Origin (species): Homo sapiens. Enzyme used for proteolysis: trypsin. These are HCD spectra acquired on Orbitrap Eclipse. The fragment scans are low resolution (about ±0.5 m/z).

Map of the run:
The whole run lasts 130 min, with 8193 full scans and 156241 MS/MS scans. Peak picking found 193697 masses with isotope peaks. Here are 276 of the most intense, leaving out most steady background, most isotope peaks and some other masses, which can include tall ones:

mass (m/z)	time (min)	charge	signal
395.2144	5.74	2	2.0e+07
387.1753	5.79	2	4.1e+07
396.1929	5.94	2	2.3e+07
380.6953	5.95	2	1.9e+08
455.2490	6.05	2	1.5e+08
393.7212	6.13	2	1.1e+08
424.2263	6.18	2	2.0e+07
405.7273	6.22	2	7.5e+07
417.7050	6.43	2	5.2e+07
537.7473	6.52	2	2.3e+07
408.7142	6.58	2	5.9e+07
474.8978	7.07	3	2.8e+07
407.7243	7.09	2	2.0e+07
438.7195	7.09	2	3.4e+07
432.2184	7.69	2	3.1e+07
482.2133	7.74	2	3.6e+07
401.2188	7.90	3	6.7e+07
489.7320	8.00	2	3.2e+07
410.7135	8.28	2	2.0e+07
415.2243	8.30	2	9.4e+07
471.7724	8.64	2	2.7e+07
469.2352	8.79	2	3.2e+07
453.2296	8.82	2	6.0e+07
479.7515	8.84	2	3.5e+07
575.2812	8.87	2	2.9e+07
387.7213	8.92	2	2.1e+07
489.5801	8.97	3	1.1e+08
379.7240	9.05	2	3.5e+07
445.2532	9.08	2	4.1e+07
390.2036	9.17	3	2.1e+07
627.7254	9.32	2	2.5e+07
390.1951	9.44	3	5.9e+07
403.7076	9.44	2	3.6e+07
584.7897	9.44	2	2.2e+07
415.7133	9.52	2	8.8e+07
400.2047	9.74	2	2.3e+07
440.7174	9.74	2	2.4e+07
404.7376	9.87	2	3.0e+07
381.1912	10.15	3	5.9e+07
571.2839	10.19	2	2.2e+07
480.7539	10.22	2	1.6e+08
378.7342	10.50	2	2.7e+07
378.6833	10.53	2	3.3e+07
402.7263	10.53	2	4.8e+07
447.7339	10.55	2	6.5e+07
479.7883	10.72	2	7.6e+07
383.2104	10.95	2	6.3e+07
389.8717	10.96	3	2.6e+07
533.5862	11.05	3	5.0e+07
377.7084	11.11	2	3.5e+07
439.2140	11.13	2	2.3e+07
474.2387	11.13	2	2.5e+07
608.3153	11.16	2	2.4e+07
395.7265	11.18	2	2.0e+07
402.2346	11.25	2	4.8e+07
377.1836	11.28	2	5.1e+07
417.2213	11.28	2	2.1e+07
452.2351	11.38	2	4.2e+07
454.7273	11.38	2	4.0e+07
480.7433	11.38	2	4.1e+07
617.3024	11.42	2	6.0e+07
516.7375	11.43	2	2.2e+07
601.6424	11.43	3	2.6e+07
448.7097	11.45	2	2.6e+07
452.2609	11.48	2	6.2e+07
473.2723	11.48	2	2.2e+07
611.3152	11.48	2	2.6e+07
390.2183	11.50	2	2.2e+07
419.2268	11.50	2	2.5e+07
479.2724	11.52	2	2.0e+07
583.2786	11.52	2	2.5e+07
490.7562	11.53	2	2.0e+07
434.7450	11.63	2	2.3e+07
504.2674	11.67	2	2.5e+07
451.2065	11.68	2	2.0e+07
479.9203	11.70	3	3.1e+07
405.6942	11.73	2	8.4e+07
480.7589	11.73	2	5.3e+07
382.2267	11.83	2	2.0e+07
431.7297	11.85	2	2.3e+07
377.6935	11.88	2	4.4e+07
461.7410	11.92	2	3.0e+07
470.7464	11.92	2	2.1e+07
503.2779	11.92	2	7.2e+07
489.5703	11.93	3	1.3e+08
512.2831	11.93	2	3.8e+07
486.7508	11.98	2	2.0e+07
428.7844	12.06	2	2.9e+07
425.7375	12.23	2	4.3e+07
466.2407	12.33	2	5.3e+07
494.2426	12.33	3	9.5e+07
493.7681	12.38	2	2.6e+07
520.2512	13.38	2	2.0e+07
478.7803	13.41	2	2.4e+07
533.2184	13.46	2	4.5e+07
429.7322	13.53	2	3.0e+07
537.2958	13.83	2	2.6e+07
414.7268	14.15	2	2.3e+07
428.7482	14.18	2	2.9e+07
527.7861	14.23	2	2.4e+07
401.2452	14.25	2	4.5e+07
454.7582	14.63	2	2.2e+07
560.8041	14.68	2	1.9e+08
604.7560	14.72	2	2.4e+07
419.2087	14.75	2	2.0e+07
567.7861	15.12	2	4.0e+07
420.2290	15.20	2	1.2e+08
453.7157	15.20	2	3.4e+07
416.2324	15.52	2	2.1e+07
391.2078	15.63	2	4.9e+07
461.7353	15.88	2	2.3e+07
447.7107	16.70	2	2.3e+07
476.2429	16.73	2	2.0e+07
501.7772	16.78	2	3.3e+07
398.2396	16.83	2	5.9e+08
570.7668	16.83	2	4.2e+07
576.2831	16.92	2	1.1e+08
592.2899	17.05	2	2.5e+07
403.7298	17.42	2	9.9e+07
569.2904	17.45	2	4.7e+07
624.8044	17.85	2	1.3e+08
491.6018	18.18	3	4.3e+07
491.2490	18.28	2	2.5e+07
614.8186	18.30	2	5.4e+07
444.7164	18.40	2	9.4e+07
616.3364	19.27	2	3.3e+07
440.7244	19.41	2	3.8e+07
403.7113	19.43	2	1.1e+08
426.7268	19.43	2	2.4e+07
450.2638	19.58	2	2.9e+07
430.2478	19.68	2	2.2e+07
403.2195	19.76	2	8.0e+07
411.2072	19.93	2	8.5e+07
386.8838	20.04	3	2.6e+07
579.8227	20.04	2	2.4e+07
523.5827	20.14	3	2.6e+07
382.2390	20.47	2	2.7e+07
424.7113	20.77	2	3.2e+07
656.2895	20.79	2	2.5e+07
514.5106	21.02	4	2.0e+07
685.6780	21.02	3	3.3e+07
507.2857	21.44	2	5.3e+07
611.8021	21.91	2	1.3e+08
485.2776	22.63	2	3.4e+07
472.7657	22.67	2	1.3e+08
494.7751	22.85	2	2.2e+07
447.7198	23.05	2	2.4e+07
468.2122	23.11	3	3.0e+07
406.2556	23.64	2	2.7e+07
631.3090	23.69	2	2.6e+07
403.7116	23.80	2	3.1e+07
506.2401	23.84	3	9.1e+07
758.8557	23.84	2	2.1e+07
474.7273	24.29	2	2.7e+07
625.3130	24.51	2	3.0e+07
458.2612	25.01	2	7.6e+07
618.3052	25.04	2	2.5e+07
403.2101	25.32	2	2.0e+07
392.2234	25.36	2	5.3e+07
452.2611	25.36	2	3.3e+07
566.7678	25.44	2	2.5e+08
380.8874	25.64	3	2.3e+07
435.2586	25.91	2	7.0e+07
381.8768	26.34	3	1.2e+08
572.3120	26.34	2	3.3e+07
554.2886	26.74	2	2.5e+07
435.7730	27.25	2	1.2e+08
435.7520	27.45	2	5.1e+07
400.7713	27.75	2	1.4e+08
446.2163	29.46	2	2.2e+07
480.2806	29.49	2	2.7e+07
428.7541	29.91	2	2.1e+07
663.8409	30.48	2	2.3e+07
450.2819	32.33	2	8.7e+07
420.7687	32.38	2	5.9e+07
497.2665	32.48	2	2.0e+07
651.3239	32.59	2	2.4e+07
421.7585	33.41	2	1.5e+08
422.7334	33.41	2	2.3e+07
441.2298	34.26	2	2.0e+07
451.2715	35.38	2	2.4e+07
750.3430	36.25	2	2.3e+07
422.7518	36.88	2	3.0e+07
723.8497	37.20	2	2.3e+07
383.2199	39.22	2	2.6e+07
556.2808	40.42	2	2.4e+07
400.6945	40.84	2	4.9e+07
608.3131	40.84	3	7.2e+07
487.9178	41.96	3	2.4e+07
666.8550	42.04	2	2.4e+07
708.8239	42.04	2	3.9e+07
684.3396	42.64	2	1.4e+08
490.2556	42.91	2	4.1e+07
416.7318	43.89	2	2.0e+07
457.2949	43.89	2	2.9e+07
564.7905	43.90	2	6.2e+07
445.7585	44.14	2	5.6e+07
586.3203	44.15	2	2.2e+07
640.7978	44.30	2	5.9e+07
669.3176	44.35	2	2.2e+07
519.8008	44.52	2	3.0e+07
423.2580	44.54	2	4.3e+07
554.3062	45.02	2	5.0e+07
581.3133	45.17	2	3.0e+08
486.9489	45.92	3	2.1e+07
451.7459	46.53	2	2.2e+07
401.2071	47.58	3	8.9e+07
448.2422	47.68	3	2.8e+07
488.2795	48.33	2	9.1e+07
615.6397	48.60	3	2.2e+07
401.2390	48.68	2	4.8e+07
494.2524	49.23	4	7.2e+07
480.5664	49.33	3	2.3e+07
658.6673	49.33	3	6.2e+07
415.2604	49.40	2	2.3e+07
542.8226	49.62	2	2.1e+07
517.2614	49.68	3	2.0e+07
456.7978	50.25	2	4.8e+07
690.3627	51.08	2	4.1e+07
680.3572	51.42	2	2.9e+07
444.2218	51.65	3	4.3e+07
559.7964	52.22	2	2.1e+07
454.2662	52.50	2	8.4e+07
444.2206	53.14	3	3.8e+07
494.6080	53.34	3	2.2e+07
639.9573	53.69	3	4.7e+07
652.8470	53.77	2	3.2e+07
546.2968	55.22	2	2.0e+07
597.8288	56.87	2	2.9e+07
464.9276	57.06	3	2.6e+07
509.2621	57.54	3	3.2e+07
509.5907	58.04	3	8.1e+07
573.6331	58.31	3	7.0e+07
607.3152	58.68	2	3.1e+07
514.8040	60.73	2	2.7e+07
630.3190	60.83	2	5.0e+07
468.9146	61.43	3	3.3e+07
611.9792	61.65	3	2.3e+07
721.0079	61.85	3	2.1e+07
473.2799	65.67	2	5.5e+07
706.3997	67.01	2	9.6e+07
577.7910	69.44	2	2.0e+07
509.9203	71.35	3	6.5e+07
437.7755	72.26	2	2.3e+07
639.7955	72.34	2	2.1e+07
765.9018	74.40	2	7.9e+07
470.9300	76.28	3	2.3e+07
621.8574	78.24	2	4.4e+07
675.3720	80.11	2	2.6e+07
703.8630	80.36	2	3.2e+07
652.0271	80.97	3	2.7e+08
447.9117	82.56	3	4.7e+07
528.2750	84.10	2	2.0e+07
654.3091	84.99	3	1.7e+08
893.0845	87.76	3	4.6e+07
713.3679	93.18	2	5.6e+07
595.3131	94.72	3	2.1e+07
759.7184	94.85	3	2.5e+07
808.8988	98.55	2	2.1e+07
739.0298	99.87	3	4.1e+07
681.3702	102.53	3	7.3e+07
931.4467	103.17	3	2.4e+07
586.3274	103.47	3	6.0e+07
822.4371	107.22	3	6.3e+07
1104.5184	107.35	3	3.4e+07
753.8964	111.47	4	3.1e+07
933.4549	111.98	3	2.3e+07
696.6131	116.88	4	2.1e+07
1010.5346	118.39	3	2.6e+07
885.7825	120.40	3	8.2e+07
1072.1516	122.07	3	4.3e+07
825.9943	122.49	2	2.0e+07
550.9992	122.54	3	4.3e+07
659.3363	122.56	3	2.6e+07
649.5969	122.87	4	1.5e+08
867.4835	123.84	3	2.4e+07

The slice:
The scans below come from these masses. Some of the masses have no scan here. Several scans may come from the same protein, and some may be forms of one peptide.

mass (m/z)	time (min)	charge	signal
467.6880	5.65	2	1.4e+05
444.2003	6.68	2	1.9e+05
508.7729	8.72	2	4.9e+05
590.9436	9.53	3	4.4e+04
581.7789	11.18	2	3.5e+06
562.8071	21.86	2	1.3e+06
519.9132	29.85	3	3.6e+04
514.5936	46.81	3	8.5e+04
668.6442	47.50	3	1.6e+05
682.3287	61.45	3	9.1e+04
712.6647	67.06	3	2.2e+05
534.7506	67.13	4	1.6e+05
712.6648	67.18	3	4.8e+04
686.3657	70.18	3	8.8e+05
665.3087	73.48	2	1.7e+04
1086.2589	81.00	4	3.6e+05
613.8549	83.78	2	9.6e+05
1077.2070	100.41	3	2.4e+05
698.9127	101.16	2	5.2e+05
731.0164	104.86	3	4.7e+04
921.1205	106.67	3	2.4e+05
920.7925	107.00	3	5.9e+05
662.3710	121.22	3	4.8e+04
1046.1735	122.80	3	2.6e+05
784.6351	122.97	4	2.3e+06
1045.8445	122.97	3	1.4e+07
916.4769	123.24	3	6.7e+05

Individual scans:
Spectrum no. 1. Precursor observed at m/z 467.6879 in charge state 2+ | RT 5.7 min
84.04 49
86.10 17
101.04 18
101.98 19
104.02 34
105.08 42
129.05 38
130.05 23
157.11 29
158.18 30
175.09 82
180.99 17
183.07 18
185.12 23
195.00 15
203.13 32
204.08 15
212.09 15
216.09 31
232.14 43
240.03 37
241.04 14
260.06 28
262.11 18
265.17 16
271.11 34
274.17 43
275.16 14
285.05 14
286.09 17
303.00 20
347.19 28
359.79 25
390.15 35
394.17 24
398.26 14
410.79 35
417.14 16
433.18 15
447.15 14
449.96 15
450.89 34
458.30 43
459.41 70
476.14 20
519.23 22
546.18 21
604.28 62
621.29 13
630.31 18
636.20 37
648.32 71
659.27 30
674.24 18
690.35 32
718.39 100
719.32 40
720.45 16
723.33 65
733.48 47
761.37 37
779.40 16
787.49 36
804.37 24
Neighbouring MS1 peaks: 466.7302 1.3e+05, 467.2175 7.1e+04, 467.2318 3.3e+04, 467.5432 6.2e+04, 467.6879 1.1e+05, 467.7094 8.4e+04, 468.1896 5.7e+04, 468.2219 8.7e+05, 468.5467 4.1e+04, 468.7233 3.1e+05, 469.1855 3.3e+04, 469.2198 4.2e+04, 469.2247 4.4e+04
Peaks accounted for: [(175.09, "y1"), (232.14, "y2"), (347.19, "y3"), (476.14, "y4"), (636.20, "y5"), (723.33, "y6"), (410.79, "y7^2"), (212.09, "b2"), (157.11, "y1-H2O"), (195.00, "b2-NH3"), (271.11, "a3")]
Ranking:
1) NPSC(+57.02)EDGR (99%)

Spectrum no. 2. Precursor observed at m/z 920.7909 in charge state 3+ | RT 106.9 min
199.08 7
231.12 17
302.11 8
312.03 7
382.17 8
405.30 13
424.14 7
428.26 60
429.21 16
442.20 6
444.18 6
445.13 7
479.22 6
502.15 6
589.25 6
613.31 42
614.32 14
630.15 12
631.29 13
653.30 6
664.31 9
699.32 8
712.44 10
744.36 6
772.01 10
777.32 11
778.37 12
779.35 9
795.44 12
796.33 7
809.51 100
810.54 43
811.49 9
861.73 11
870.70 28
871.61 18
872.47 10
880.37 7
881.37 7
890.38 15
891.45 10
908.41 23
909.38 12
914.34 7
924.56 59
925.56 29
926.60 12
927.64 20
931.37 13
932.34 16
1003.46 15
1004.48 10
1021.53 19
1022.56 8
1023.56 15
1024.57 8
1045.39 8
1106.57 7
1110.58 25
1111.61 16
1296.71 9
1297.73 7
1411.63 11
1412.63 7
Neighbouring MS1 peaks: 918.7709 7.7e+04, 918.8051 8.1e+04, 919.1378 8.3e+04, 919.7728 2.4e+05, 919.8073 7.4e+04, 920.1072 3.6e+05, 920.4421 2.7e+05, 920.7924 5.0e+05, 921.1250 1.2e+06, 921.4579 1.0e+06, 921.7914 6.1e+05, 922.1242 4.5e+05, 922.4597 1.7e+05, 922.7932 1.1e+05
Peaks accounted for: [(428.26, "y4"), (613.31, "y6"), (712.44, "y7"), (809.51, "y8"), (405.30, "y8^2"), (924.56, "y9"), (1023.56, "y10"), (1110.58, "y11"), (1296.71, "y13"), (870.70, "y17^2"), (231.12, "b2"), (479.22, "b4"), (664.31, "b6"), (795.44, "b7"), (908.41, "b8"), (1021.53, "b9"), (589.25, "b5-H2O"), (777.32, "b7-H2O"), (778.37, "b7-NH3"), (890.38, "b8-H2O"), (1003.46, "b9-H2O"), (880.37, "a8"), (429.21, "y4 isotope"), (614.32, "y6 isotope"), (796.33, "b7 isotope"), (810.54, "y8 isotope"), (891.45, "b8-H2O isotope"), (909.38, "b8 isotope"), (925.56, "y9 isotope"), (1022.56, "b9 isotope"), (1024.57, "y10 isotope"), (1111.61, "y11 isotope"), (1297.73, "y13 isotope")]
Ranking:
1) TEFTQGMILPTMNGESVDPVGQPALK (99%)

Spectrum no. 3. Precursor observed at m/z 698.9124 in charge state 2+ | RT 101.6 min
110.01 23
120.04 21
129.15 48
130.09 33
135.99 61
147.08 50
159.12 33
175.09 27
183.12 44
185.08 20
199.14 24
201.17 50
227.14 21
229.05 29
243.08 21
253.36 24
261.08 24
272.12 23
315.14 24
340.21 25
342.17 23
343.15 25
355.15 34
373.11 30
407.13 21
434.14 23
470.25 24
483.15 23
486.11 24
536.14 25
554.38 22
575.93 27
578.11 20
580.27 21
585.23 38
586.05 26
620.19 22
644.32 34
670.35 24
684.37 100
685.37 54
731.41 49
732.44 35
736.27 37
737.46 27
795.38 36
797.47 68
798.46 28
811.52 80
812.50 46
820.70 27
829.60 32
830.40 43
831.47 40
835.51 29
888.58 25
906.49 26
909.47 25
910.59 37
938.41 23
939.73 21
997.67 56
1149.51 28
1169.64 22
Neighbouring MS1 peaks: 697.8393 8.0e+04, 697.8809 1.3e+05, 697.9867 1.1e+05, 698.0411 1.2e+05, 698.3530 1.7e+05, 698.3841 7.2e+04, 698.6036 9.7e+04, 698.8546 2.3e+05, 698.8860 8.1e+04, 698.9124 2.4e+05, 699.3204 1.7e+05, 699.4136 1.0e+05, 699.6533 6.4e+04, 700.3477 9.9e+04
Peaks accounted for: [(175.09, "y1"), (272.12, "y2"), (343.15, "y3"), (812.50, "y7"), (227.14, "b2"), (355.15, "b3"), (684.37, "b6"), (199.14, "a2"), (585.23, "b5 or y5"), (795.38, "b7-NH3 or y7-NH3"), (685.37, "b6 isotope")]
Ranking:
1) ILQETVKELAPR (90%)
2) VTAQSIIPGILER (5%)
Another sequence also explains some of the peaks.

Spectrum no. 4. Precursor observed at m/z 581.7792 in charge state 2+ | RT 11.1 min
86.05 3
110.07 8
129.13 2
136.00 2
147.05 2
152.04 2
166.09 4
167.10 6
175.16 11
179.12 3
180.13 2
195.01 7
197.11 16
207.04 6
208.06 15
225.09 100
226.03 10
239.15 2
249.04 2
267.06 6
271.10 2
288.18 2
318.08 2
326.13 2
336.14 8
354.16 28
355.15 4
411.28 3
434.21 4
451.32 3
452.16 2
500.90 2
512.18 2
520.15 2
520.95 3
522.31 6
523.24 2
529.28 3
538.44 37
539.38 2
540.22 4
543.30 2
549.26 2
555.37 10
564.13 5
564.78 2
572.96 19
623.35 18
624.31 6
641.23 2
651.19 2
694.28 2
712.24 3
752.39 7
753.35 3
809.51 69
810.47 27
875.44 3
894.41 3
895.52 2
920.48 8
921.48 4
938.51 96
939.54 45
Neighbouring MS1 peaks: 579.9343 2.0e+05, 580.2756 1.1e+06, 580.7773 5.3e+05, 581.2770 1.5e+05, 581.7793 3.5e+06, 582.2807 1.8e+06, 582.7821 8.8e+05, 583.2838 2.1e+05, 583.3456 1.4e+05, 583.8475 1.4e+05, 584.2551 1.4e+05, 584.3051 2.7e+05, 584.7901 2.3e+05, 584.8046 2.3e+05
Peaks accounted for: [(175.16, "y1"), (288.18, "y2"), (451.32, "y3"), (522.31, "y4"), (623.35, "y5"), (752.39, "y6"), (809.51, "y7"), (938.51, "y8"), (538.44, "y9^2"), (225.09, "b2"), (354.16, "b3"), (411.28, "b4"), (540.22, "b5"), (641.23, "b6"), (712.24, "b7"), (875.44, "b8"), (434.21, "y3-NH3"), (920.48, "y8-H2O"), (207.04, "b2-H2O"), (208.06, "b2-NH3"), (336.14, "b3-H2O"), (694.28, "b7-H2O"), (197.11, "a2"), (326.13, "a3"), (572.96, "parent-H2O^2"), (86.05, "immonium L/I"), (110.07, "immonium H"), (136.00, "immonium Y"), (355.15, "b3 isotope"), (624.31, "y5 isotope"), (753.35, "y6 isotope"), (810.47, "y7 isotope"), (939.54, "y8 isotope")]
Ranking:
1) SHEGETAYIR (99%)

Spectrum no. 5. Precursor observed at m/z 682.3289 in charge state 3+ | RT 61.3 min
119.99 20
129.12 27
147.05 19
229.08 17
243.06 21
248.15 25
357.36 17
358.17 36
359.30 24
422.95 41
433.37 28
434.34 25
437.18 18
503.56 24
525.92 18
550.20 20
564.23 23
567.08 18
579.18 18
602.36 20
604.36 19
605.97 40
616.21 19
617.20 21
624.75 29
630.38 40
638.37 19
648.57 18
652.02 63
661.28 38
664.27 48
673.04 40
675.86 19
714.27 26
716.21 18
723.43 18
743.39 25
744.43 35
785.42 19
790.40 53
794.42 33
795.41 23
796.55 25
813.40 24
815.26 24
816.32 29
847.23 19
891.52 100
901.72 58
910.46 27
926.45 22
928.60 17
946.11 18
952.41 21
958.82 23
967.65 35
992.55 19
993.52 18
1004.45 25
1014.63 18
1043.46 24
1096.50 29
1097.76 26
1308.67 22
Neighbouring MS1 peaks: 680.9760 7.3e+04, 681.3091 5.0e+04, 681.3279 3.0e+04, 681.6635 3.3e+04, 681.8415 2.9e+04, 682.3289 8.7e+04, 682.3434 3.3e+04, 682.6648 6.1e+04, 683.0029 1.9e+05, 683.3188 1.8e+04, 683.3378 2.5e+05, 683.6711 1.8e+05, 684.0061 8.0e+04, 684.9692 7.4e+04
Peaks accounted for: [(147.05, "y1"), (616.21, "y5"), (673.04, "y6"), (567.08, "y9^2"), (648.57, "y10^2"), (901.72, "y14^2"), (958.82, "y15^2"), (243.06, "b2"), (550.20, "b8^2"), (630.38, "b9^2"), (129.12, "y1-H2O"), (119.99, "immonium F")]
Ranking:
1) ELFLSC(+57.02)YWC(+57.02)LGC(+57.02)PVLK (90%)

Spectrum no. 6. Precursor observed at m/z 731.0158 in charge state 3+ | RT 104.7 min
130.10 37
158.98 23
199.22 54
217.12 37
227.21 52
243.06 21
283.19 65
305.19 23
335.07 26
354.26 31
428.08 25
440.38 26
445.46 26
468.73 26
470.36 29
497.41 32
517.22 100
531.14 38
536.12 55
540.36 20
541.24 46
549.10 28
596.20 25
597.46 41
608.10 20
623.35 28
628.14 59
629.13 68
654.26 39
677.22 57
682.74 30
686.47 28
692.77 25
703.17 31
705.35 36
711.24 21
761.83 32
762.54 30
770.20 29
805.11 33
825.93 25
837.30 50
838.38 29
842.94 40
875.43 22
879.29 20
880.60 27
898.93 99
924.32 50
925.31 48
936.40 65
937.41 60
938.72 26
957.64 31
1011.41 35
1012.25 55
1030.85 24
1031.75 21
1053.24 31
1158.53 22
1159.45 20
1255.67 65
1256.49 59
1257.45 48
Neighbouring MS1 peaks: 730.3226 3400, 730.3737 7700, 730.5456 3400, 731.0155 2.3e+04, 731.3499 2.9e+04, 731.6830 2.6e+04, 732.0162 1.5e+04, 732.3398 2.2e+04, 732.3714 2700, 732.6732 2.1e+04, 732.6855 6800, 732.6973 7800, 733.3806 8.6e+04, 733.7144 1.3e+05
Peaks accounted for: [(305.19, "y3"), (517.22, "y5"), (677.22, "y6"), (837.30, "y7"), (924.32, "y8"), (1011.41, "y9"), (1158.53, "y10"), (1255.67, "y11"), (628.14, "y11^2"), (692.77, "y12^2"), (805.11, "y15^2"), (227.21, "b2"), (654.26, "b6"), (936.40, "b9"), (468.73, "b9^2"), (199.22, "a2"), (158.98, "immonium W"), (838.38, "y7 isotope"), (1159.45, "y10 isotope"), (1256.49, "y11 isotope")]
Ranking:
1) LLLGWAPGQPFSSC(+57.02)C(+57.02)PDTGK (99%)

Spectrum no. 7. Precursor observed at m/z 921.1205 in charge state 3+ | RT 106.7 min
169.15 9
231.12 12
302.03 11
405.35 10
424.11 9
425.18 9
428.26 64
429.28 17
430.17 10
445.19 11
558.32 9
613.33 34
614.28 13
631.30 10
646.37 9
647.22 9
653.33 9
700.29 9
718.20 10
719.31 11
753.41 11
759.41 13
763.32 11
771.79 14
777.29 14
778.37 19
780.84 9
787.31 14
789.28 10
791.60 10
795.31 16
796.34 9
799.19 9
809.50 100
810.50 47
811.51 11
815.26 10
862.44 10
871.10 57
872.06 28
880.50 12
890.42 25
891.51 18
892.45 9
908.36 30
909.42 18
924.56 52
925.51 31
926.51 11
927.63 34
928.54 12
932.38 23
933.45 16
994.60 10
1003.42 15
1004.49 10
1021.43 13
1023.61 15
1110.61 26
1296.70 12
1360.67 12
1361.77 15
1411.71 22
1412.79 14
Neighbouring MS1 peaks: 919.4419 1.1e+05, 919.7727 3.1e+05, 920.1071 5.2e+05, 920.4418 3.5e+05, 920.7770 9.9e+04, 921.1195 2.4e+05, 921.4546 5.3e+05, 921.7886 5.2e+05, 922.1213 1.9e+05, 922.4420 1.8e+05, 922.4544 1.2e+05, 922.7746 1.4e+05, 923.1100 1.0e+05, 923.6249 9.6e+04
Against scan 2, this peptide measures about 0.99 Da heavier. The peaks in common include scan 2's y6, y8, y8^2, y9, y10, y11, y13 and y17^2.
Peaks accounted for: [(428.26, "y4"), (613.33, "y6"), (809.50, "y8"), (405.35, "y8^2"), (924.56, "y9"), (1023.61, "y10"), (1110.61, "y11"), (1296.70, "y13"), (1411.71, "y14"), (771.79, "y15^2"), (871.10, "y17^2"), (927.63, "y18^2"), (231.12, "b2"), (795.31, "b7"), (908.36, "b8"), (1021.43, "b9"), (646.37, "b6-H2O"), (777.29, "b7-H2O"), (890.42, "b8-H2O"), (1003.42, "b9-H2O"), (429.28, "y4 isotope"), (614.28, "y6 isotope"), (796.34, "b7 isotope"), (810.50, "y8 isotope"), (891.51, "b8-H2O isotope"), (909.42, "b8 isotope"), (925.51, "y9 isotope"), (1412.79, "y14 isotope")]
Ranking:
1) TEFTQGMILPTMN(+0.98)GESVDPVGQPALK (99%)

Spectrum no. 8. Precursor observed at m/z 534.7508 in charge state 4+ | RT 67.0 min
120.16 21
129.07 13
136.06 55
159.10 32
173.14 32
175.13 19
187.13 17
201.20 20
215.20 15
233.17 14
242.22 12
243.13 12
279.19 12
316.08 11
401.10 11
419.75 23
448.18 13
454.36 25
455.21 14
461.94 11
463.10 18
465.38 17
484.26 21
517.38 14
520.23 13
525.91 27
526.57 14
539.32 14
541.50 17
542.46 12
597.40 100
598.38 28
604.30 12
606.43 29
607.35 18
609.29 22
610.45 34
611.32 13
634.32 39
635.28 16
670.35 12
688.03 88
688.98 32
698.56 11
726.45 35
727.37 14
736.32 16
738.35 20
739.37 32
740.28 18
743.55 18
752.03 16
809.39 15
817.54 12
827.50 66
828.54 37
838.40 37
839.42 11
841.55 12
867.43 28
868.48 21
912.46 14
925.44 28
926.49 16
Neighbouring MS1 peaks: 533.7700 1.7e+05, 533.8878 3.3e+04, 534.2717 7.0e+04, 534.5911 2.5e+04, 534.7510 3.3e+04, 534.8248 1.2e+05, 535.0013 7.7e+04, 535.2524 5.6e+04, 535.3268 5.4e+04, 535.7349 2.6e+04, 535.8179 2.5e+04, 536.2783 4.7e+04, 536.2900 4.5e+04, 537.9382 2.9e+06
Peaks accounted for: [(175.13, "y1"), (401.10, "y3"), (739.37, "y6"), (187.13, "b2"), (809.39, "b9"), (525.91, "b12^2"), (634.32, "b14^2"), (698.56, "b15^2"), (159.10, "a2"), (867.43, "y7 or b18^2"), (740.28, "y6 isotope")]
Ranking:
1) DAPAPAASQPSGC(+57.02)GKHNSPER picked at isotope +2 (99%)

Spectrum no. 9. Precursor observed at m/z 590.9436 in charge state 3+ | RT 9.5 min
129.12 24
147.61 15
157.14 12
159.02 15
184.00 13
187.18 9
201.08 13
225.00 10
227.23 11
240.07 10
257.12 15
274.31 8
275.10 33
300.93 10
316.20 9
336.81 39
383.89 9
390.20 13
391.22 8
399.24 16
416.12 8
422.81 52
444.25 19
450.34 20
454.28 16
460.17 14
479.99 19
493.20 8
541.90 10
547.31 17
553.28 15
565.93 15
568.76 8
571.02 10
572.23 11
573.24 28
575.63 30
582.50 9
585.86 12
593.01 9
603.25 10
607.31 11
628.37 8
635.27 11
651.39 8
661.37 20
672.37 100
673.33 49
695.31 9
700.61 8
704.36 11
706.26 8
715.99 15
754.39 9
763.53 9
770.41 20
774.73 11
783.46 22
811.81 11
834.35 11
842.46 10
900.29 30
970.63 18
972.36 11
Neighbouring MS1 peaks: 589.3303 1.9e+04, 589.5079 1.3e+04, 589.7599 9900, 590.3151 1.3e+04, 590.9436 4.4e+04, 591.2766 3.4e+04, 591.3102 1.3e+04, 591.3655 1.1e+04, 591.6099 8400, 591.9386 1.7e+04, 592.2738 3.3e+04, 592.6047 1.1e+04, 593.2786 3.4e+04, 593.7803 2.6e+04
Peaks accounted for: [(275.10, "y2"), (575.63, "y5"), (672.37, "y6"), (336.81, "y6^2"), (201.08, "b2"), (450.34, "b9^2"), (970.63, "b10"), (673.33, "y6 isotope")]
Ranking:
1) AEKPDATADAEPDANQK (99%)

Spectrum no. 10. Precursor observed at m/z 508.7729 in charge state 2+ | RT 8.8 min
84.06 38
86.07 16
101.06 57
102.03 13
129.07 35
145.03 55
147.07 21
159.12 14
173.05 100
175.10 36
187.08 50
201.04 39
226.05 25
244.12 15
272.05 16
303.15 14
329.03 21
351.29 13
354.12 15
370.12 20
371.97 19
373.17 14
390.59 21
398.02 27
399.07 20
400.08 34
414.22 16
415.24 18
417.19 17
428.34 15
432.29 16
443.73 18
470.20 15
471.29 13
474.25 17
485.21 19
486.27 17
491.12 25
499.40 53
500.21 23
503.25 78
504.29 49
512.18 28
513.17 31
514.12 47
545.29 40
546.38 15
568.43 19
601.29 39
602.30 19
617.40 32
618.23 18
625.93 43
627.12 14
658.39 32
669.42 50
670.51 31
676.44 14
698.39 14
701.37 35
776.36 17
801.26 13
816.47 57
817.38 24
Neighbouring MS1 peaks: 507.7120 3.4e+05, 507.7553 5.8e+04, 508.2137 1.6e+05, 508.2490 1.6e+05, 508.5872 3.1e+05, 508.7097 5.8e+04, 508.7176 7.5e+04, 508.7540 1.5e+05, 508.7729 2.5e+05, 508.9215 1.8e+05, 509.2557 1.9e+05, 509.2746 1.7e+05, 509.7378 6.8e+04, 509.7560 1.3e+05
Peaks accounted for: [(175.10, "y1"), (303.15, "y2"), (432.29, "y3"), (503.25, "y4"), (602.30, "y5"), (701.37, "y6"), (351.29, "y6^2"), (816.47, "y7"), (201.04, "b2"), (415.24, "b4"), (414.22, "y3-H2O"), (485.21, "y4-H2O"), (173.05, "a2"), (499.40, "parent-H2O^2"), (86.07, "immonium L/I"), (817.38, "y7 isotope")]
Ranking:
1) SLDVVAEQR (99%)

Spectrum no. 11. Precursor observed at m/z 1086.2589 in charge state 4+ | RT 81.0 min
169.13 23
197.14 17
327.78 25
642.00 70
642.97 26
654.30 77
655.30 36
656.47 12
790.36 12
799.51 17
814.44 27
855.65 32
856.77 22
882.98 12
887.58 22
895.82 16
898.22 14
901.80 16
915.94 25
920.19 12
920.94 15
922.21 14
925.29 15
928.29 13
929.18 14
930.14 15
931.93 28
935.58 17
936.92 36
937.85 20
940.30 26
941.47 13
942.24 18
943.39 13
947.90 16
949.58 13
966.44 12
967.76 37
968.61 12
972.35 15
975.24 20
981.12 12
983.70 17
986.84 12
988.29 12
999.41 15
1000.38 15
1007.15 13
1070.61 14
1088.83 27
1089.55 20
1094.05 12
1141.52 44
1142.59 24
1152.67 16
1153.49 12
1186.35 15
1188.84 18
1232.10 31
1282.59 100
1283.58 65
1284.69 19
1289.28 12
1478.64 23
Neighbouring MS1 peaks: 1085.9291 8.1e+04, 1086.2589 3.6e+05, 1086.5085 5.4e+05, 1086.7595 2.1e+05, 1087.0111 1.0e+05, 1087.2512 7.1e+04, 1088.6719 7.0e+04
Peaks accounted for: [(654.30, "y6"), (327.78, "y6^2"), (814.44, "y7"), (1282.59, "y12"), (642.00, "y12^2"), (1478.64, "y14"), (1141.52, "b11"), (799.51, "b16^2"), (855.65, "b17^2"), (966.44, "b19^2"), (999.41, "y9 or b9"), (655.30, "y6 isotope"), (1142.59, "b11 isotope"), (1283.58, "y12 isotope")]
Ranking:
1) SAQPSPHYMAAPSSGQIYGSGPQGYNTQPVPVSGQC(+57.02)PPPSTR picked at isotope +1 (90%)

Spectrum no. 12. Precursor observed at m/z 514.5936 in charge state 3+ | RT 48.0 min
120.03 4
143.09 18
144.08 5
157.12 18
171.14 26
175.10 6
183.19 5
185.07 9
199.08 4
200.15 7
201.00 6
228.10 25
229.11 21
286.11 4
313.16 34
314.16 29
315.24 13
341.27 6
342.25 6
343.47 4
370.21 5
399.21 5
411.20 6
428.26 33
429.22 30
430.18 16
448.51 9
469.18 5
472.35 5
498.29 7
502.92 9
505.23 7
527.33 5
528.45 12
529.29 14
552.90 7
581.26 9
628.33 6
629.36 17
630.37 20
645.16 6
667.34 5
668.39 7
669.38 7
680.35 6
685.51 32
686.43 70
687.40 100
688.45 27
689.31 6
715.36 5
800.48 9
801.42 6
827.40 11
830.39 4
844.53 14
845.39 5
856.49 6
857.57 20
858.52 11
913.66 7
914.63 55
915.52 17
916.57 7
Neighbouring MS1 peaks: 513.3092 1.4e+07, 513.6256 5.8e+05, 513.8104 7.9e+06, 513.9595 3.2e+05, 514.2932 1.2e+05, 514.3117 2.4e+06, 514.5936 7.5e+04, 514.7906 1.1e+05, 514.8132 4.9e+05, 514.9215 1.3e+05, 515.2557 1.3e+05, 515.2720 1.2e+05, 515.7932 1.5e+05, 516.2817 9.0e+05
Peaks accounted for: [(175.10, "y1"), (628.33, "y8"), (685.51, "y9"), (856.49, "y12"), (686.43, "b7"), (800.48, "b9"), (857.57, "b10"), (914.63, "b11"), (157.12, "y1-H2O"), (858.52, "b10 isotope"), (915.52, "b11 isotope")]
Ranking:
1) SGR(+14.02)GTGRGGGGGGGGGAPR (60%)
2) SGRGTGR(+14.02)GGGGGGGGGAPR (25%)
The site of the modification is ambiguous.

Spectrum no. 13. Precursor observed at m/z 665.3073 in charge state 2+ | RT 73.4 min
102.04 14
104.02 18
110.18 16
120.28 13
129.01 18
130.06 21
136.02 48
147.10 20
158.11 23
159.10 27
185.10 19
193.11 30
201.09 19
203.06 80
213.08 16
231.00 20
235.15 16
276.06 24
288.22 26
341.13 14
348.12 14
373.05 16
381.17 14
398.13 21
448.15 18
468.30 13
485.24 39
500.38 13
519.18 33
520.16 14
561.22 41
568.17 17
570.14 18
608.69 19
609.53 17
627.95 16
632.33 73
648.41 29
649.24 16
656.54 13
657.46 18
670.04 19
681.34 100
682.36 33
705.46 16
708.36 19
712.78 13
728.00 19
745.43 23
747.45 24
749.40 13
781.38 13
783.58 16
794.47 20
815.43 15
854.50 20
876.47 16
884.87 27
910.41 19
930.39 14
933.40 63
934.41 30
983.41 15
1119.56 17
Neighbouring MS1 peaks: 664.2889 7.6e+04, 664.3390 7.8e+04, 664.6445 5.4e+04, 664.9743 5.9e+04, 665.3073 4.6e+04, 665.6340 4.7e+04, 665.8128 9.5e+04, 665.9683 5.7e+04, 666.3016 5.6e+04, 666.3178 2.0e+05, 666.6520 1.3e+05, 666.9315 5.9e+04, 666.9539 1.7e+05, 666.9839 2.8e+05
Peaks accounted for: nothing assigned
Ranking: not identified

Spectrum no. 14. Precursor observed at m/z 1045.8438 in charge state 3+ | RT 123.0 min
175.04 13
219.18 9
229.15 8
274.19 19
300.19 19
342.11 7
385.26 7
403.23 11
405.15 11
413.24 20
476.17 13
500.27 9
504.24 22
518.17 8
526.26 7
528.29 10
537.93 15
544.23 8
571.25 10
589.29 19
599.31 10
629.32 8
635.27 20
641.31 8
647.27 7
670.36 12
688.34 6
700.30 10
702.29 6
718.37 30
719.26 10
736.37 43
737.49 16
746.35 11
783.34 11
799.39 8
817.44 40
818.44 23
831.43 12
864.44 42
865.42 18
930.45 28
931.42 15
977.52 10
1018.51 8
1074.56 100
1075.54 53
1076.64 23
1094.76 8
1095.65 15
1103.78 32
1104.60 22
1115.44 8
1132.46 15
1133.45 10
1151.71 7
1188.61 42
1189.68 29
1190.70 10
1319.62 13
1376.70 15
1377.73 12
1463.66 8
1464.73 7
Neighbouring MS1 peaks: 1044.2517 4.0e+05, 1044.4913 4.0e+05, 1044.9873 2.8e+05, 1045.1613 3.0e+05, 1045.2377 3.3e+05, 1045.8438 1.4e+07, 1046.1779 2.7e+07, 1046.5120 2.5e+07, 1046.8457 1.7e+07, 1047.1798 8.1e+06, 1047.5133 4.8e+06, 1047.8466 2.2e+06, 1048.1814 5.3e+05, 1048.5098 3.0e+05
Peaks accounted for: [(175.04, "y1"), (274.19, "y2"), (403.23, "y3"), (504.24, "y4"), (635.27, "y5"), (736.37, "y6"), (864.44, "y7"), (977.52, "y8"), (1074.56, "y9"), (537.93, "y9^2"), (1188.61, "y10"), (1319.62, "y11"), (1376.70, "y12"), (1463.66, "y13"), (1103.78, "y20^2"), (219.18, "b2"), (405.15, "b4"), (476.17, "b5"), (589.29, "b6"), (718.37, "b7"), (817.44, "b8"), (930.45, "b9"), (385.26, "y3-H2O"), (1094.76, "y20-H2O^2"), (571.25, "b6-H2O"), (700.30, "b7-H2O"), (799.39, "b8-H2O"), (719.26, "b7 isotope"), (737.49, "y6 isotope"), (818.44, "b8 isotope"), (865.42, "y7 isotope"), (931.42, "b9 isotope"), (1075.54, "y9 isotope"), (1189.68, "y10 isotope"), (1377.73, "y12 isotope"), (1464.73, "y13 isotope")]
Ranking:
1) AFADALEVIPMALSENSGMNPIQTMTEVR (99%)

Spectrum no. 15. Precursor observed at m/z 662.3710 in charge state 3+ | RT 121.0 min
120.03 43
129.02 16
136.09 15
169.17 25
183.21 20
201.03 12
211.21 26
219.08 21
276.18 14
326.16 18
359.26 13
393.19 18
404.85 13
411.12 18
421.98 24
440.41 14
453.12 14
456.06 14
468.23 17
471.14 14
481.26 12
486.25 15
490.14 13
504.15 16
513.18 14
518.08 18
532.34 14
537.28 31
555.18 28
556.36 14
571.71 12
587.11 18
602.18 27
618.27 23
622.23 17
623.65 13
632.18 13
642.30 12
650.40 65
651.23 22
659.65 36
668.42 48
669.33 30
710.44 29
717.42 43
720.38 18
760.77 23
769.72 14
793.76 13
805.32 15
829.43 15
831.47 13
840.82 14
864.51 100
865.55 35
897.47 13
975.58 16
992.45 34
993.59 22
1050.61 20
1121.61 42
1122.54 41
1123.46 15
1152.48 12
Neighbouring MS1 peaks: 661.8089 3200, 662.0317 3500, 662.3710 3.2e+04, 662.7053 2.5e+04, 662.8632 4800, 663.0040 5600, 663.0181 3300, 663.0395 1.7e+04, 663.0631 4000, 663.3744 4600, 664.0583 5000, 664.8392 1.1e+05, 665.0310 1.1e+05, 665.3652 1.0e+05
Peaks accounted for: [(276.18, "y2"), (490.14, "y4"), (618.27, "y5"), (717.42, "y6"), (359.26, "y6^2"), (864.51, "y7"), (992.45, "y8"), (659.65, "y11^2"), (831.47, "y15^2"), (211.21, "b2"), (411.12, "b4"), (468.23, "b5"), (555.18, "b6"), (668.42, "b7"), (537.28, "b6-H2O"), (183.21, "a2"), (650.40, "b7-H2O or y11-H2O^2"), (975.58, "b10-H2O or y8-NH3"), (1121.61, "y9 or b11"), (120.03, "immonium F"), (556.36, "b6 isotope"), (865.55, "y7 isotope")]
Ranking:
1) PLLSGSIPVEQFVQTLEK (99%)

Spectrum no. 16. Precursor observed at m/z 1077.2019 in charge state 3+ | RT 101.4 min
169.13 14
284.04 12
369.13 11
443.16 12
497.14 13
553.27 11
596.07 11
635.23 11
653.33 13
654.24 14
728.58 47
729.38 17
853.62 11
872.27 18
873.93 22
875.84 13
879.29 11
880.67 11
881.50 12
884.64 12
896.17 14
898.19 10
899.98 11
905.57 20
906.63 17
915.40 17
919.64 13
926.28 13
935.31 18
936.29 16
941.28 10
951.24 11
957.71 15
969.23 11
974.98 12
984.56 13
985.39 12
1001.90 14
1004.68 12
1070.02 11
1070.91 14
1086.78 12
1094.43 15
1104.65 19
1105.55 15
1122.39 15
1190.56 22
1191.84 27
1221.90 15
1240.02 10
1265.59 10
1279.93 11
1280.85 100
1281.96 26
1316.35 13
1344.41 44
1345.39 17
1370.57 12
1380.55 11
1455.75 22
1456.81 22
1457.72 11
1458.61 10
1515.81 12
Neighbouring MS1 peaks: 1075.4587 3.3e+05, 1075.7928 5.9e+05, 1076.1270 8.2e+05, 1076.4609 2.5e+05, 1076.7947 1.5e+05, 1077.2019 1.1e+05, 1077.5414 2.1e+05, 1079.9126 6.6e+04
Peaks accounted for: [(369.13, "y3"), (1190.56, "y10"), (596.07, "y10^2"), (1455.75, "y13"), (728.58, "y13^2"), (1001.90, "y18^2"), (1094.43, "y20^2"), (1344.41, "y26^2"), (653.33, "b8-H2O"), (654.24, "b8-NH3"), (1456.81, "y13 isotope")]
Ranking:
1) VGGTN(+0.98)LGAPGAFGQSPFSQPPAPPHQNTFPPR (50%)
2) VGGTNLGAPGAFGQ(+0.98)SPFSQPPAPPHQNTFPPR (10%)
3) VGGTNLGAPGAFGQSPFSQPPAPPHQN(+0.98)TFPPR (5%)
4) VGGTNLGAPGAFGQSPFSQ(+0.98)PPAPPHQNTFPPR (5%)
The site of the modification is ambiguous.

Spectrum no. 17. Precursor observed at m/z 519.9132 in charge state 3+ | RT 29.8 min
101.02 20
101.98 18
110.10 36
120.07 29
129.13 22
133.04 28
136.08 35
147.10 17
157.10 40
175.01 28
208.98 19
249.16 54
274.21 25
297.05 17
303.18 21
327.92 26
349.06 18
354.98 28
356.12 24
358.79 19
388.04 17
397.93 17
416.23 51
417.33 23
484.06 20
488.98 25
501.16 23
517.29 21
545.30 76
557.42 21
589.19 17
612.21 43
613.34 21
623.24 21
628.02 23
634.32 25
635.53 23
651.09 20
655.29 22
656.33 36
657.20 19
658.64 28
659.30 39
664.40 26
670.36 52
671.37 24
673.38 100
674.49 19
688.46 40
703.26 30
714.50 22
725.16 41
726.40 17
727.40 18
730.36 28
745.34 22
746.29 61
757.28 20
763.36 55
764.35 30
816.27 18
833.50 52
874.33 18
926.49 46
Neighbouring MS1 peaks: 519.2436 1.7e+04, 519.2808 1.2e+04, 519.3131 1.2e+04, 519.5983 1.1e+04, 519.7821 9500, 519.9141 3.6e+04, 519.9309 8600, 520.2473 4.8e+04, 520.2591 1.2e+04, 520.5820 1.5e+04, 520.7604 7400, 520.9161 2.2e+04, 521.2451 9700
Peaks accounted for: [(175.01, "y1"), (303.18, "y2"), (416.23, "y3"), (545.30, "y4"), (673.38, "y5"), (833.50, "y6"), (670.36, "y10^2"), (612.21, "b5"), (157.10, "y1-H2O"), (655.29, "y5-H2O"), (656.33, "y5-NH3"), (110.10, "immonium H"), (613.34, "b5 isotope"), (657.20, "y5-NH3 isotope"), (674.49, "y5 isotope")]
Ranking:
1) SMHQQLC(+57.02)QELQR (99%)

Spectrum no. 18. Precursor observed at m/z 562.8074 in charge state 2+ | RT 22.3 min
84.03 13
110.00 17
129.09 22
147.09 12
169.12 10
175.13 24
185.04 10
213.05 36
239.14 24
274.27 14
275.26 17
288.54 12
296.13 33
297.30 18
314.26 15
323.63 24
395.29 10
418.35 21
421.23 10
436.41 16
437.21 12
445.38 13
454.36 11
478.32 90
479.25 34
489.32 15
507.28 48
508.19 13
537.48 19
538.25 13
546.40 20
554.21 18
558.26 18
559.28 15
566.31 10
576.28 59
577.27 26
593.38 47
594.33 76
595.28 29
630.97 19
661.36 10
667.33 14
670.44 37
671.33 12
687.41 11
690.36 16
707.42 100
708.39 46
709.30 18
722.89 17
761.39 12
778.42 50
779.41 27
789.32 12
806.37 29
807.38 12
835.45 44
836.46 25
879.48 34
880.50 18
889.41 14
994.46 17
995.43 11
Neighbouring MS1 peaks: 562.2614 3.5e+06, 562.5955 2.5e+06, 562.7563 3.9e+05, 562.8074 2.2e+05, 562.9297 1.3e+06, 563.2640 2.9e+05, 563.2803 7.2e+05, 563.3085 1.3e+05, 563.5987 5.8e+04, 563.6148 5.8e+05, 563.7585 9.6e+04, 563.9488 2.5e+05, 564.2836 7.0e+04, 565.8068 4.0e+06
Peaks accounted for: [(147.09, "y1"), (418.35, "y4"), (546.40, "y5"), (169.12, "b2"), (707.42, "b7"), (129.09, "y1-H2O"), (690.36, "b7-NH3"), (889.41, "b9-H2O"), (708.39, "b7 isotope")]
Ranking:
1) APQQPGKEAAK (90%)

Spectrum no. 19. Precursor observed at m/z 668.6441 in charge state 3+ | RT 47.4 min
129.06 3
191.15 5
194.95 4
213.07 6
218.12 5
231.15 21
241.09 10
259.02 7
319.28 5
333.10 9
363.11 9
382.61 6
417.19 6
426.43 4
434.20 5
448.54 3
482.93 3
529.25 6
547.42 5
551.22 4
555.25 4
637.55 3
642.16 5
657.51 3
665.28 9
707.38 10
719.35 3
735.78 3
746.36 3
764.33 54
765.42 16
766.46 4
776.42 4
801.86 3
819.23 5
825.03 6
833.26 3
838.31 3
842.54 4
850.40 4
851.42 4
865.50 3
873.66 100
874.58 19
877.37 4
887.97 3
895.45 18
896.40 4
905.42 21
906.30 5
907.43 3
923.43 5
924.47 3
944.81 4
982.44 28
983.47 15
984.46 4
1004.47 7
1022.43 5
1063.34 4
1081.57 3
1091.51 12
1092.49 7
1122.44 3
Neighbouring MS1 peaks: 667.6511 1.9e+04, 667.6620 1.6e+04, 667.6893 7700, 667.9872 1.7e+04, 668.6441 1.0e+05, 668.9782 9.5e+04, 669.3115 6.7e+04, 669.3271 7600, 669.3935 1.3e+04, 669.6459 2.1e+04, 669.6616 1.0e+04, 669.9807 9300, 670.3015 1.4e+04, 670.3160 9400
Peaks accounted for: [(363.11, "y3"), (434.20, "y4"), (547.42, "y5"), (707.38, "y6"), (764.33, "y7"), (895.45, "y8"), (982.44, "y9"), (1081.57, "y10"), (825.03, "y16^2"), (873.66, "y17^2"), (259.02, "b2"), (923.43, "b9"), (1022.43, "b10"), (555.25, "b11^2"), (129.06, "y1-H2O"), (417.19, "y4-NH3"), (529.25, "y5-H2O"), (746.36, "y7-H2O"), (877.37, "y8-H2O"), (241.09, "b2-H2O"), (551.22, "b5-H2O"), (719.35, "b7-H2O"), (776.42, "b8-H2O"), (905.42, "b9-H2O"), (1004.47, "b10-H2O"), (1091.51, "b11-H2O"), (231.15, "a2"), (765.42, "y7 isotope"), (896.40, "y8 isotope"), (906.30, "b9-H2O isotope"), (924.47, "b9 isotope"), (983.47, "y9 isotope")]
Ranking:
1) EEPGRPAGEVSMGC(+57.02)LASEK (99%)

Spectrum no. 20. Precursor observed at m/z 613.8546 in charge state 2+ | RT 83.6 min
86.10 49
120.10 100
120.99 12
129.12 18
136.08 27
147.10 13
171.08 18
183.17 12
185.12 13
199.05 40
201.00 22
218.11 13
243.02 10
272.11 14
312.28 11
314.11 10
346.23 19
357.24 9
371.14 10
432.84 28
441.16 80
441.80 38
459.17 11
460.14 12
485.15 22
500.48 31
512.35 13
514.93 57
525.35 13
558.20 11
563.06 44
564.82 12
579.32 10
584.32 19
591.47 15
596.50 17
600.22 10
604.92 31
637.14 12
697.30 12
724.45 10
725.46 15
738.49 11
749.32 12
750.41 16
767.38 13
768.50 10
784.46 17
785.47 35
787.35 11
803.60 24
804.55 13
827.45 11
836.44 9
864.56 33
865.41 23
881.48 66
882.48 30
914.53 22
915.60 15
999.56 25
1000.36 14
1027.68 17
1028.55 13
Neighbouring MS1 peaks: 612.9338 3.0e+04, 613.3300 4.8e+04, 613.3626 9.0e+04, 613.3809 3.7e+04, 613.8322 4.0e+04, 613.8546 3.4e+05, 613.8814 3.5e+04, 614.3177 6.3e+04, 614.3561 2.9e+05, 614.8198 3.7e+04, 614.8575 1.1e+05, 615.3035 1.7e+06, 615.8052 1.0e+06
Peaks accounted for: [(147.10, "y1"), (218.11, "y2"), (346.23, "y3"), (459.17, "y4"), (558.20, "y5"), (514.93, "y9^2"), (199.05, "b2"), (312.28, "b3"), (441.16, "b4"), (881.48, "b8"), (129.12, "y1-H2O"), (201.00, "y2-NH3"), (750.41, "b7-H2O"), (171.08, "a2"), (604.92, "parent-H2O^2"), (86.10, "immonium L/I"), (882.48, "b8 isotope")]
Ranking:
1) TPLEN(+0.98)LVLQAK (55%)

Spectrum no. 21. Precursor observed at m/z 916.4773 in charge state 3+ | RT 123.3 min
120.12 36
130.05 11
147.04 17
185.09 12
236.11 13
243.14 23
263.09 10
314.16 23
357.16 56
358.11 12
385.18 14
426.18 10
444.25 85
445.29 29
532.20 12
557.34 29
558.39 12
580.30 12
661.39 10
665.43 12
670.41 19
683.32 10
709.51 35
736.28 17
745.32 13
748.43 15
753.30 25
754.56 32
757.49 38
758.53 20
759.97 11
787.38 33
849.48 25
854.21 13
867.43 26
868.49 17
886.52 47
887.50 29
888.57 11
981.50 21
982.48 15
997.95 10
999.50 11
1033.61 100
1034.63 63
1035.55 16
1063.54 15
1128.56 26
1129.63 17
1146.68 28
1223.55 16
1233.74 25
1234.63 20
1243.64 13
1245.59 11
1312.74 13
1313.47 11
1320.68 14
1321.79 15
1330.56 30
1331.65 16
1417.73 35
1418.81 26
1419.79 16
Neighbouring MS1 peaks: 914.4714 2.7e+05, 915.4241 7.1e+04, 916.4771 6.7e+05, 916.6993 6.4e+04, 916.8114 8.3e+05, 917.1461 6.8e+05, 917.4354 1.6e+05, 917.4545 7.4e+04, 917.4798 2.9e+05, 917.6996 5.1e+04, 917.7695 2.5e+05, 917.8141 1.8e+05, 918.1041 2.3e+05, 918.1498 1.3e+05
Peaks accounted for: [(147.04, "y1"), (357.16, "y3"), (444.25, "y4"), (557.34, "y5"), (670.41, "y6"), (757.49, "y7"), (886.52, "y8"), (1033.61, "y9"), (1146.68, "y10"), (1233.74, "y11"), (1320.68, "y12"), (1417.73, "y13"), (709.51, "y13^2"), (753.30, "y14^2"), (997.95, "y18^2"), (243.14, "b2"), (314.16, "b3"), (385.18, "b4"), (683.32, "b8"), (754.56, "b9"), (867.43, "b10"), (981.50, "b11"), (1128.56, "b12"), (1243.64, "b13"), (1330.56, "b14"), (130.05, "y1-NH3"), (736.28, "b9-H2O"), (849.48, "b10-H2O"), (120.12, "immonium F"), (358.11, "y3 isotope"), (445.29, "y4 isotope"), (558.39, "y5 isotope"), (758.53, "y7 isotope"), (887.50, "y8 isotope"), (982.48, "b11 isotope"), (1034.63, "y9 isotope"), (1234.63, "y11 isotope"), (1331.65, "b14 isotope"), (1418.81, "y13 isotope")]
Ranking:
1) LEAAGGPSALNFDSPSSLFESLISPIK (99%)

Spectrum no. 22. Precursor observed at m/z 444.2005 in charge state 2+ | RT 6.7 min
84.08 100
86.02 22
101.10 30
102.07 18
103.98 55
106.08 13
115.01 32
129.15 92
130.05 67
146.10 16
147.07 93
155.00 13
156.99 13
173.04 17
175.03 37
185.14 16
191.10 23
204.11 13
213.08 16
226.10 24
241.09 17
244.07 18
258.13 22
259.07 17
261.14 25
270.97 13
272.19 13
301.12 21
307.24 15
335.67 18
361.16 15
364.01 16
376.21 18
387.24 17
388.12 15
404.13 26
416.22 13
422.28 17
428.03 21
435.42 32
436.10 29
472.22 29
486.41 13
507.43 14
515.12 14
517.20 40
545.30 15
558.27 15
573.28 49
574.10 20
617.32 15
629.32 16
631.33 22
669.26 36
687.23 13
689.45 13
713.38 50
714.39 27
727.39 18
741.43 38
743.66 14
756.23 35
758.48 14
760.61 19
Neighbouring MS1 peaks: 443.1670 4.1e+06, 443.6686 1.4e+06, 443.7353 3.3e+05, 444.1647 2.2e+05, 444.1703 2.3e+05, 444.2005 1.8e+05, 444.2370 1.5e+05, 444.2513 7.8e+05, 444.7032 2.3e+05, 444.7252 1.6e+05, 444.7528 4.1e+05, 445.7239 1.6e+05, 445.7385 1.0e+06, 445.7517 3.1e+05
Peaks accounted for: [(147.07, "y1"), (307.24, "y2"), (404.13, "y3"), (629.32, "y6"), (758.48, "y7"), (741.43, "b7"), (129.15, "y1-H2O"), (241.09, "b2-H2O"), (435.42, "parent-H2O^2")]
Ranking:
1) EEGPAPC(+57.02)K (95%)

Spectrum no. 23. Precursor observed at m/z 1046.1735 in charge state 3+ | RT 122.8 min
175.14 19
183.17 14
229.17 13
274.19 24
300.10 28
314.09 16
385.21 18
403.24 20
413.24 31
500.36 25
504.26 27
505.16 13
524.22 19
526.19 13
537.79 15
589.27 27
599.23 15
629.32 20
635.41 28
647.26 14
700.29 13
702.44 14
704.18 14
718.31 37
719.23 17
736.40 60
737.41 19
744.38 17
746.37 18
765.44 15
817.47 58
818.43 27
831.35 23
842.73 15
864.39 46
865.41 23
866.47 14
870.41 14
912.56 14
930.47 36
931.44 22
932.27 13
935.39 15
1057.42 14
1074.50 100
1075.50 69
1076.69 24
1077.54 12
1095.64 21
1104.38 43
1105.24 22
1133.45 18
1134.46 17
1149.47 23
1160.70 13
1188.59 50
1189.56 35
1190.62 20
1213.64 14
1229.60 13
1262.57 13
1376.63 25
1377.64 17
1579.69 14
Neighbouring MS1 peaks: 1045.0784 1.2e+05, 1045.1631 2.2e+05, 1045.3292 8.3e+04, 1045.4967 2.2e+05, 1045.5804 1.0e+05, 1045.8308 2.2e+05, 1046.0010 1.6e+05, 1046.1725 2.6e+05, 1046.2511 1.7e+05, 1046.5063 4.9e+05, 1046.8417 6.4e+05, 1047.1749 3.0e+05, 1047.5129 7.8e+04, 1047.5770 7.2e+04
Against scan 14, the neutral mass is about 0.99 Da heavier. Shared peaks include scan 14's y2, y3, y4, y5, y6, y7, y9 and y9^2.
Peaks accounted for: [(175.14, "y1"), (274.19, "y2"), (403.24, "y3"), (504.26, "y4"), (635.41, "y5"), (736.40, "y6"), (864.39, "y7"), (1074.50, "y9"), (537.79, "y9^2"), (1189.56, "y10"), (1377.64, "y12"), (1104.38, "y20^2"), (1160.70, "y21^2"), (589.27, "b6"), (718.31, "b7"), (817.47, "b8"), (930.47, "b9"), (1229.60, "b12"), (385.21, "y3-H2O"), (700.29, "b7-H2O"), (912.56, "b9-H2O"), (719.23, "b7 isotope"), (737.41, "y6 isotope"), (818.43, "b8 isotope"), (865.41, "y7 isotope"), (931.44, "b9 isotope"), (1075.50, "y9 isotope"), (1190.62, "y10 isotope")]
Ranking:
1) AFADALEVIPMALSENSGMN(+0.98)PIQTMTEVR (60%)
2) AFADALEVIPMALSEN(+0.98)SGMNPIQTMTEVR (40%)
The site of the modification is ambiguous.

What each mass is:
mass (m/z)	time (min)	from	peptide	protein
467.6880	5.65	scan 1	NPSC(+57.02)EDGR	MEPCE
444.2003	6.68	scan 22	EEGPAPC(+57.02)K	RIOX2
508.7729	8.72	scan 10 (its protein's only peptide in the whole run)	SLDVVAEQR	TMEM185B (rests on one peptide)
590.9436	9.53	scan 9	AEKPDATADAEPDANQK	SPEN
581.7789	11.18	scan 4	SHEGETAYIR	SRSF1
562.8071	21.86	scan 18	APQQPGKEAAK	SPEN
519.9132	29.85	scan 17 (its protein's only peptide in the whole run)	SMHQQLC(+57.02)QELQR	MMS22L (rests on one peptide)
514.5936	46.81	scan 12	SGR(+14.02)GTGRGGGGGGGGGAPR (site uncertain)	SRSF1
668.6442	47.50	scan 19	EEPGRPAGEVSMGC(+57.02)LASEK	SPAG1
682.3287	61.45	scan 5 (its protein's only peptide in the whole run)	ELFLSC(+57.02)YWC(+57.02)LGC(+57.02)PVLK	TBC1D8B (rests on one peptide)
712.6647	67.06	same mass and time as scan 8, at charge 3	DAPAPAASQPSGC(+57.02)GKHNSPER picked at isotope +2	SCLY
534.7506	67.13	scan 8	DAPAPAASQPSGC(+57.02)GKHNSPER picked at isotope +2	SCLY
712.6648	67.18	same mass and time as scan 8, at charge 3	DAPAPAASQPSGC(+57.02)GKHNSPER picked at isotope +2	SCLY
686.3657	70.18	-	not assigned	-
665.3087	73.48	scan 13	not assigned	-
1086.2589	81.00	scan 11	SAQPSPHYMAAPSSGQIYGSGPQGYNTQPVPVSGQC(+57.02)PPPSTR picked at isotope +1	-
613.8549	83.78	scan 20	TPLEN(+0.98)LVLQAK (uncertain)	DHX30, if the peptide is right
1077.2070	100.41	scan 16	VGGTN(+0.98)LGAPGAFGQSPFSQPPAPPHQNTFPPR (uncertain)	FUBP3, if the peptide is right
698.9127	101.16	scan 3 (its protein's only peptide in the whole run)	ILQETVKELAPR	HKDC1 (rests on one peptide)
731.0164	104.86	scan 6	LLLGWAPGQPFSSC(+57.02)C(+57.02)PDTGK	DPH2
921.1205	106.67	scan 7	TEFTQGMILPTMN(+0.98)GESVDPVGQPALK	AHSA1
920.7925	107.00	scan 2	TEFTQGMILPTMNGESVDPVGQPALK	AHSA1
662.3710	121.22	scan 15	PLLSGSIPVEQFVQTLEK	INTS9
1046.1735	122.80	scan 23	AFADALEVIPMALSENSGMN(+0.98)PIQTMTEVR (site uncertain)	CCT5
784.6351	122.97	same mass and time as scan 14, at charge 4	AFADALEVIPMALSENSGMNPIQTMTEVR	CCT5
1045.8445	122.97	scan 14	AFADALEVIPMALSENSGMNPIQTMTEVR	CCT5
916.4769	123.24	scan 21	LEAAGGPSALNFDSPSSLFESLISPIK	RIOX2

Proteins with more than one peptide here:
- Scans 4 and 12: 2 peptides of Serine/arginine-rich splicing factor 1 (SRSF1, Q07955). These scans cover residues 91-109 and 182-191 of its 248 residues.
- Scans 9 and 18: 2 peptides of Msx2-interacting protein (SPEN, Q96T58). These scans cover residues 1774-1790 and 3225-3235 of its 3664 residues.
- Scans 21 and 22: 2 peptides of Ribosomal oxygenase 2 (RIOX2, Q8IUF8). These scans cover residues 13-20 and 24-50 of its 465 residues.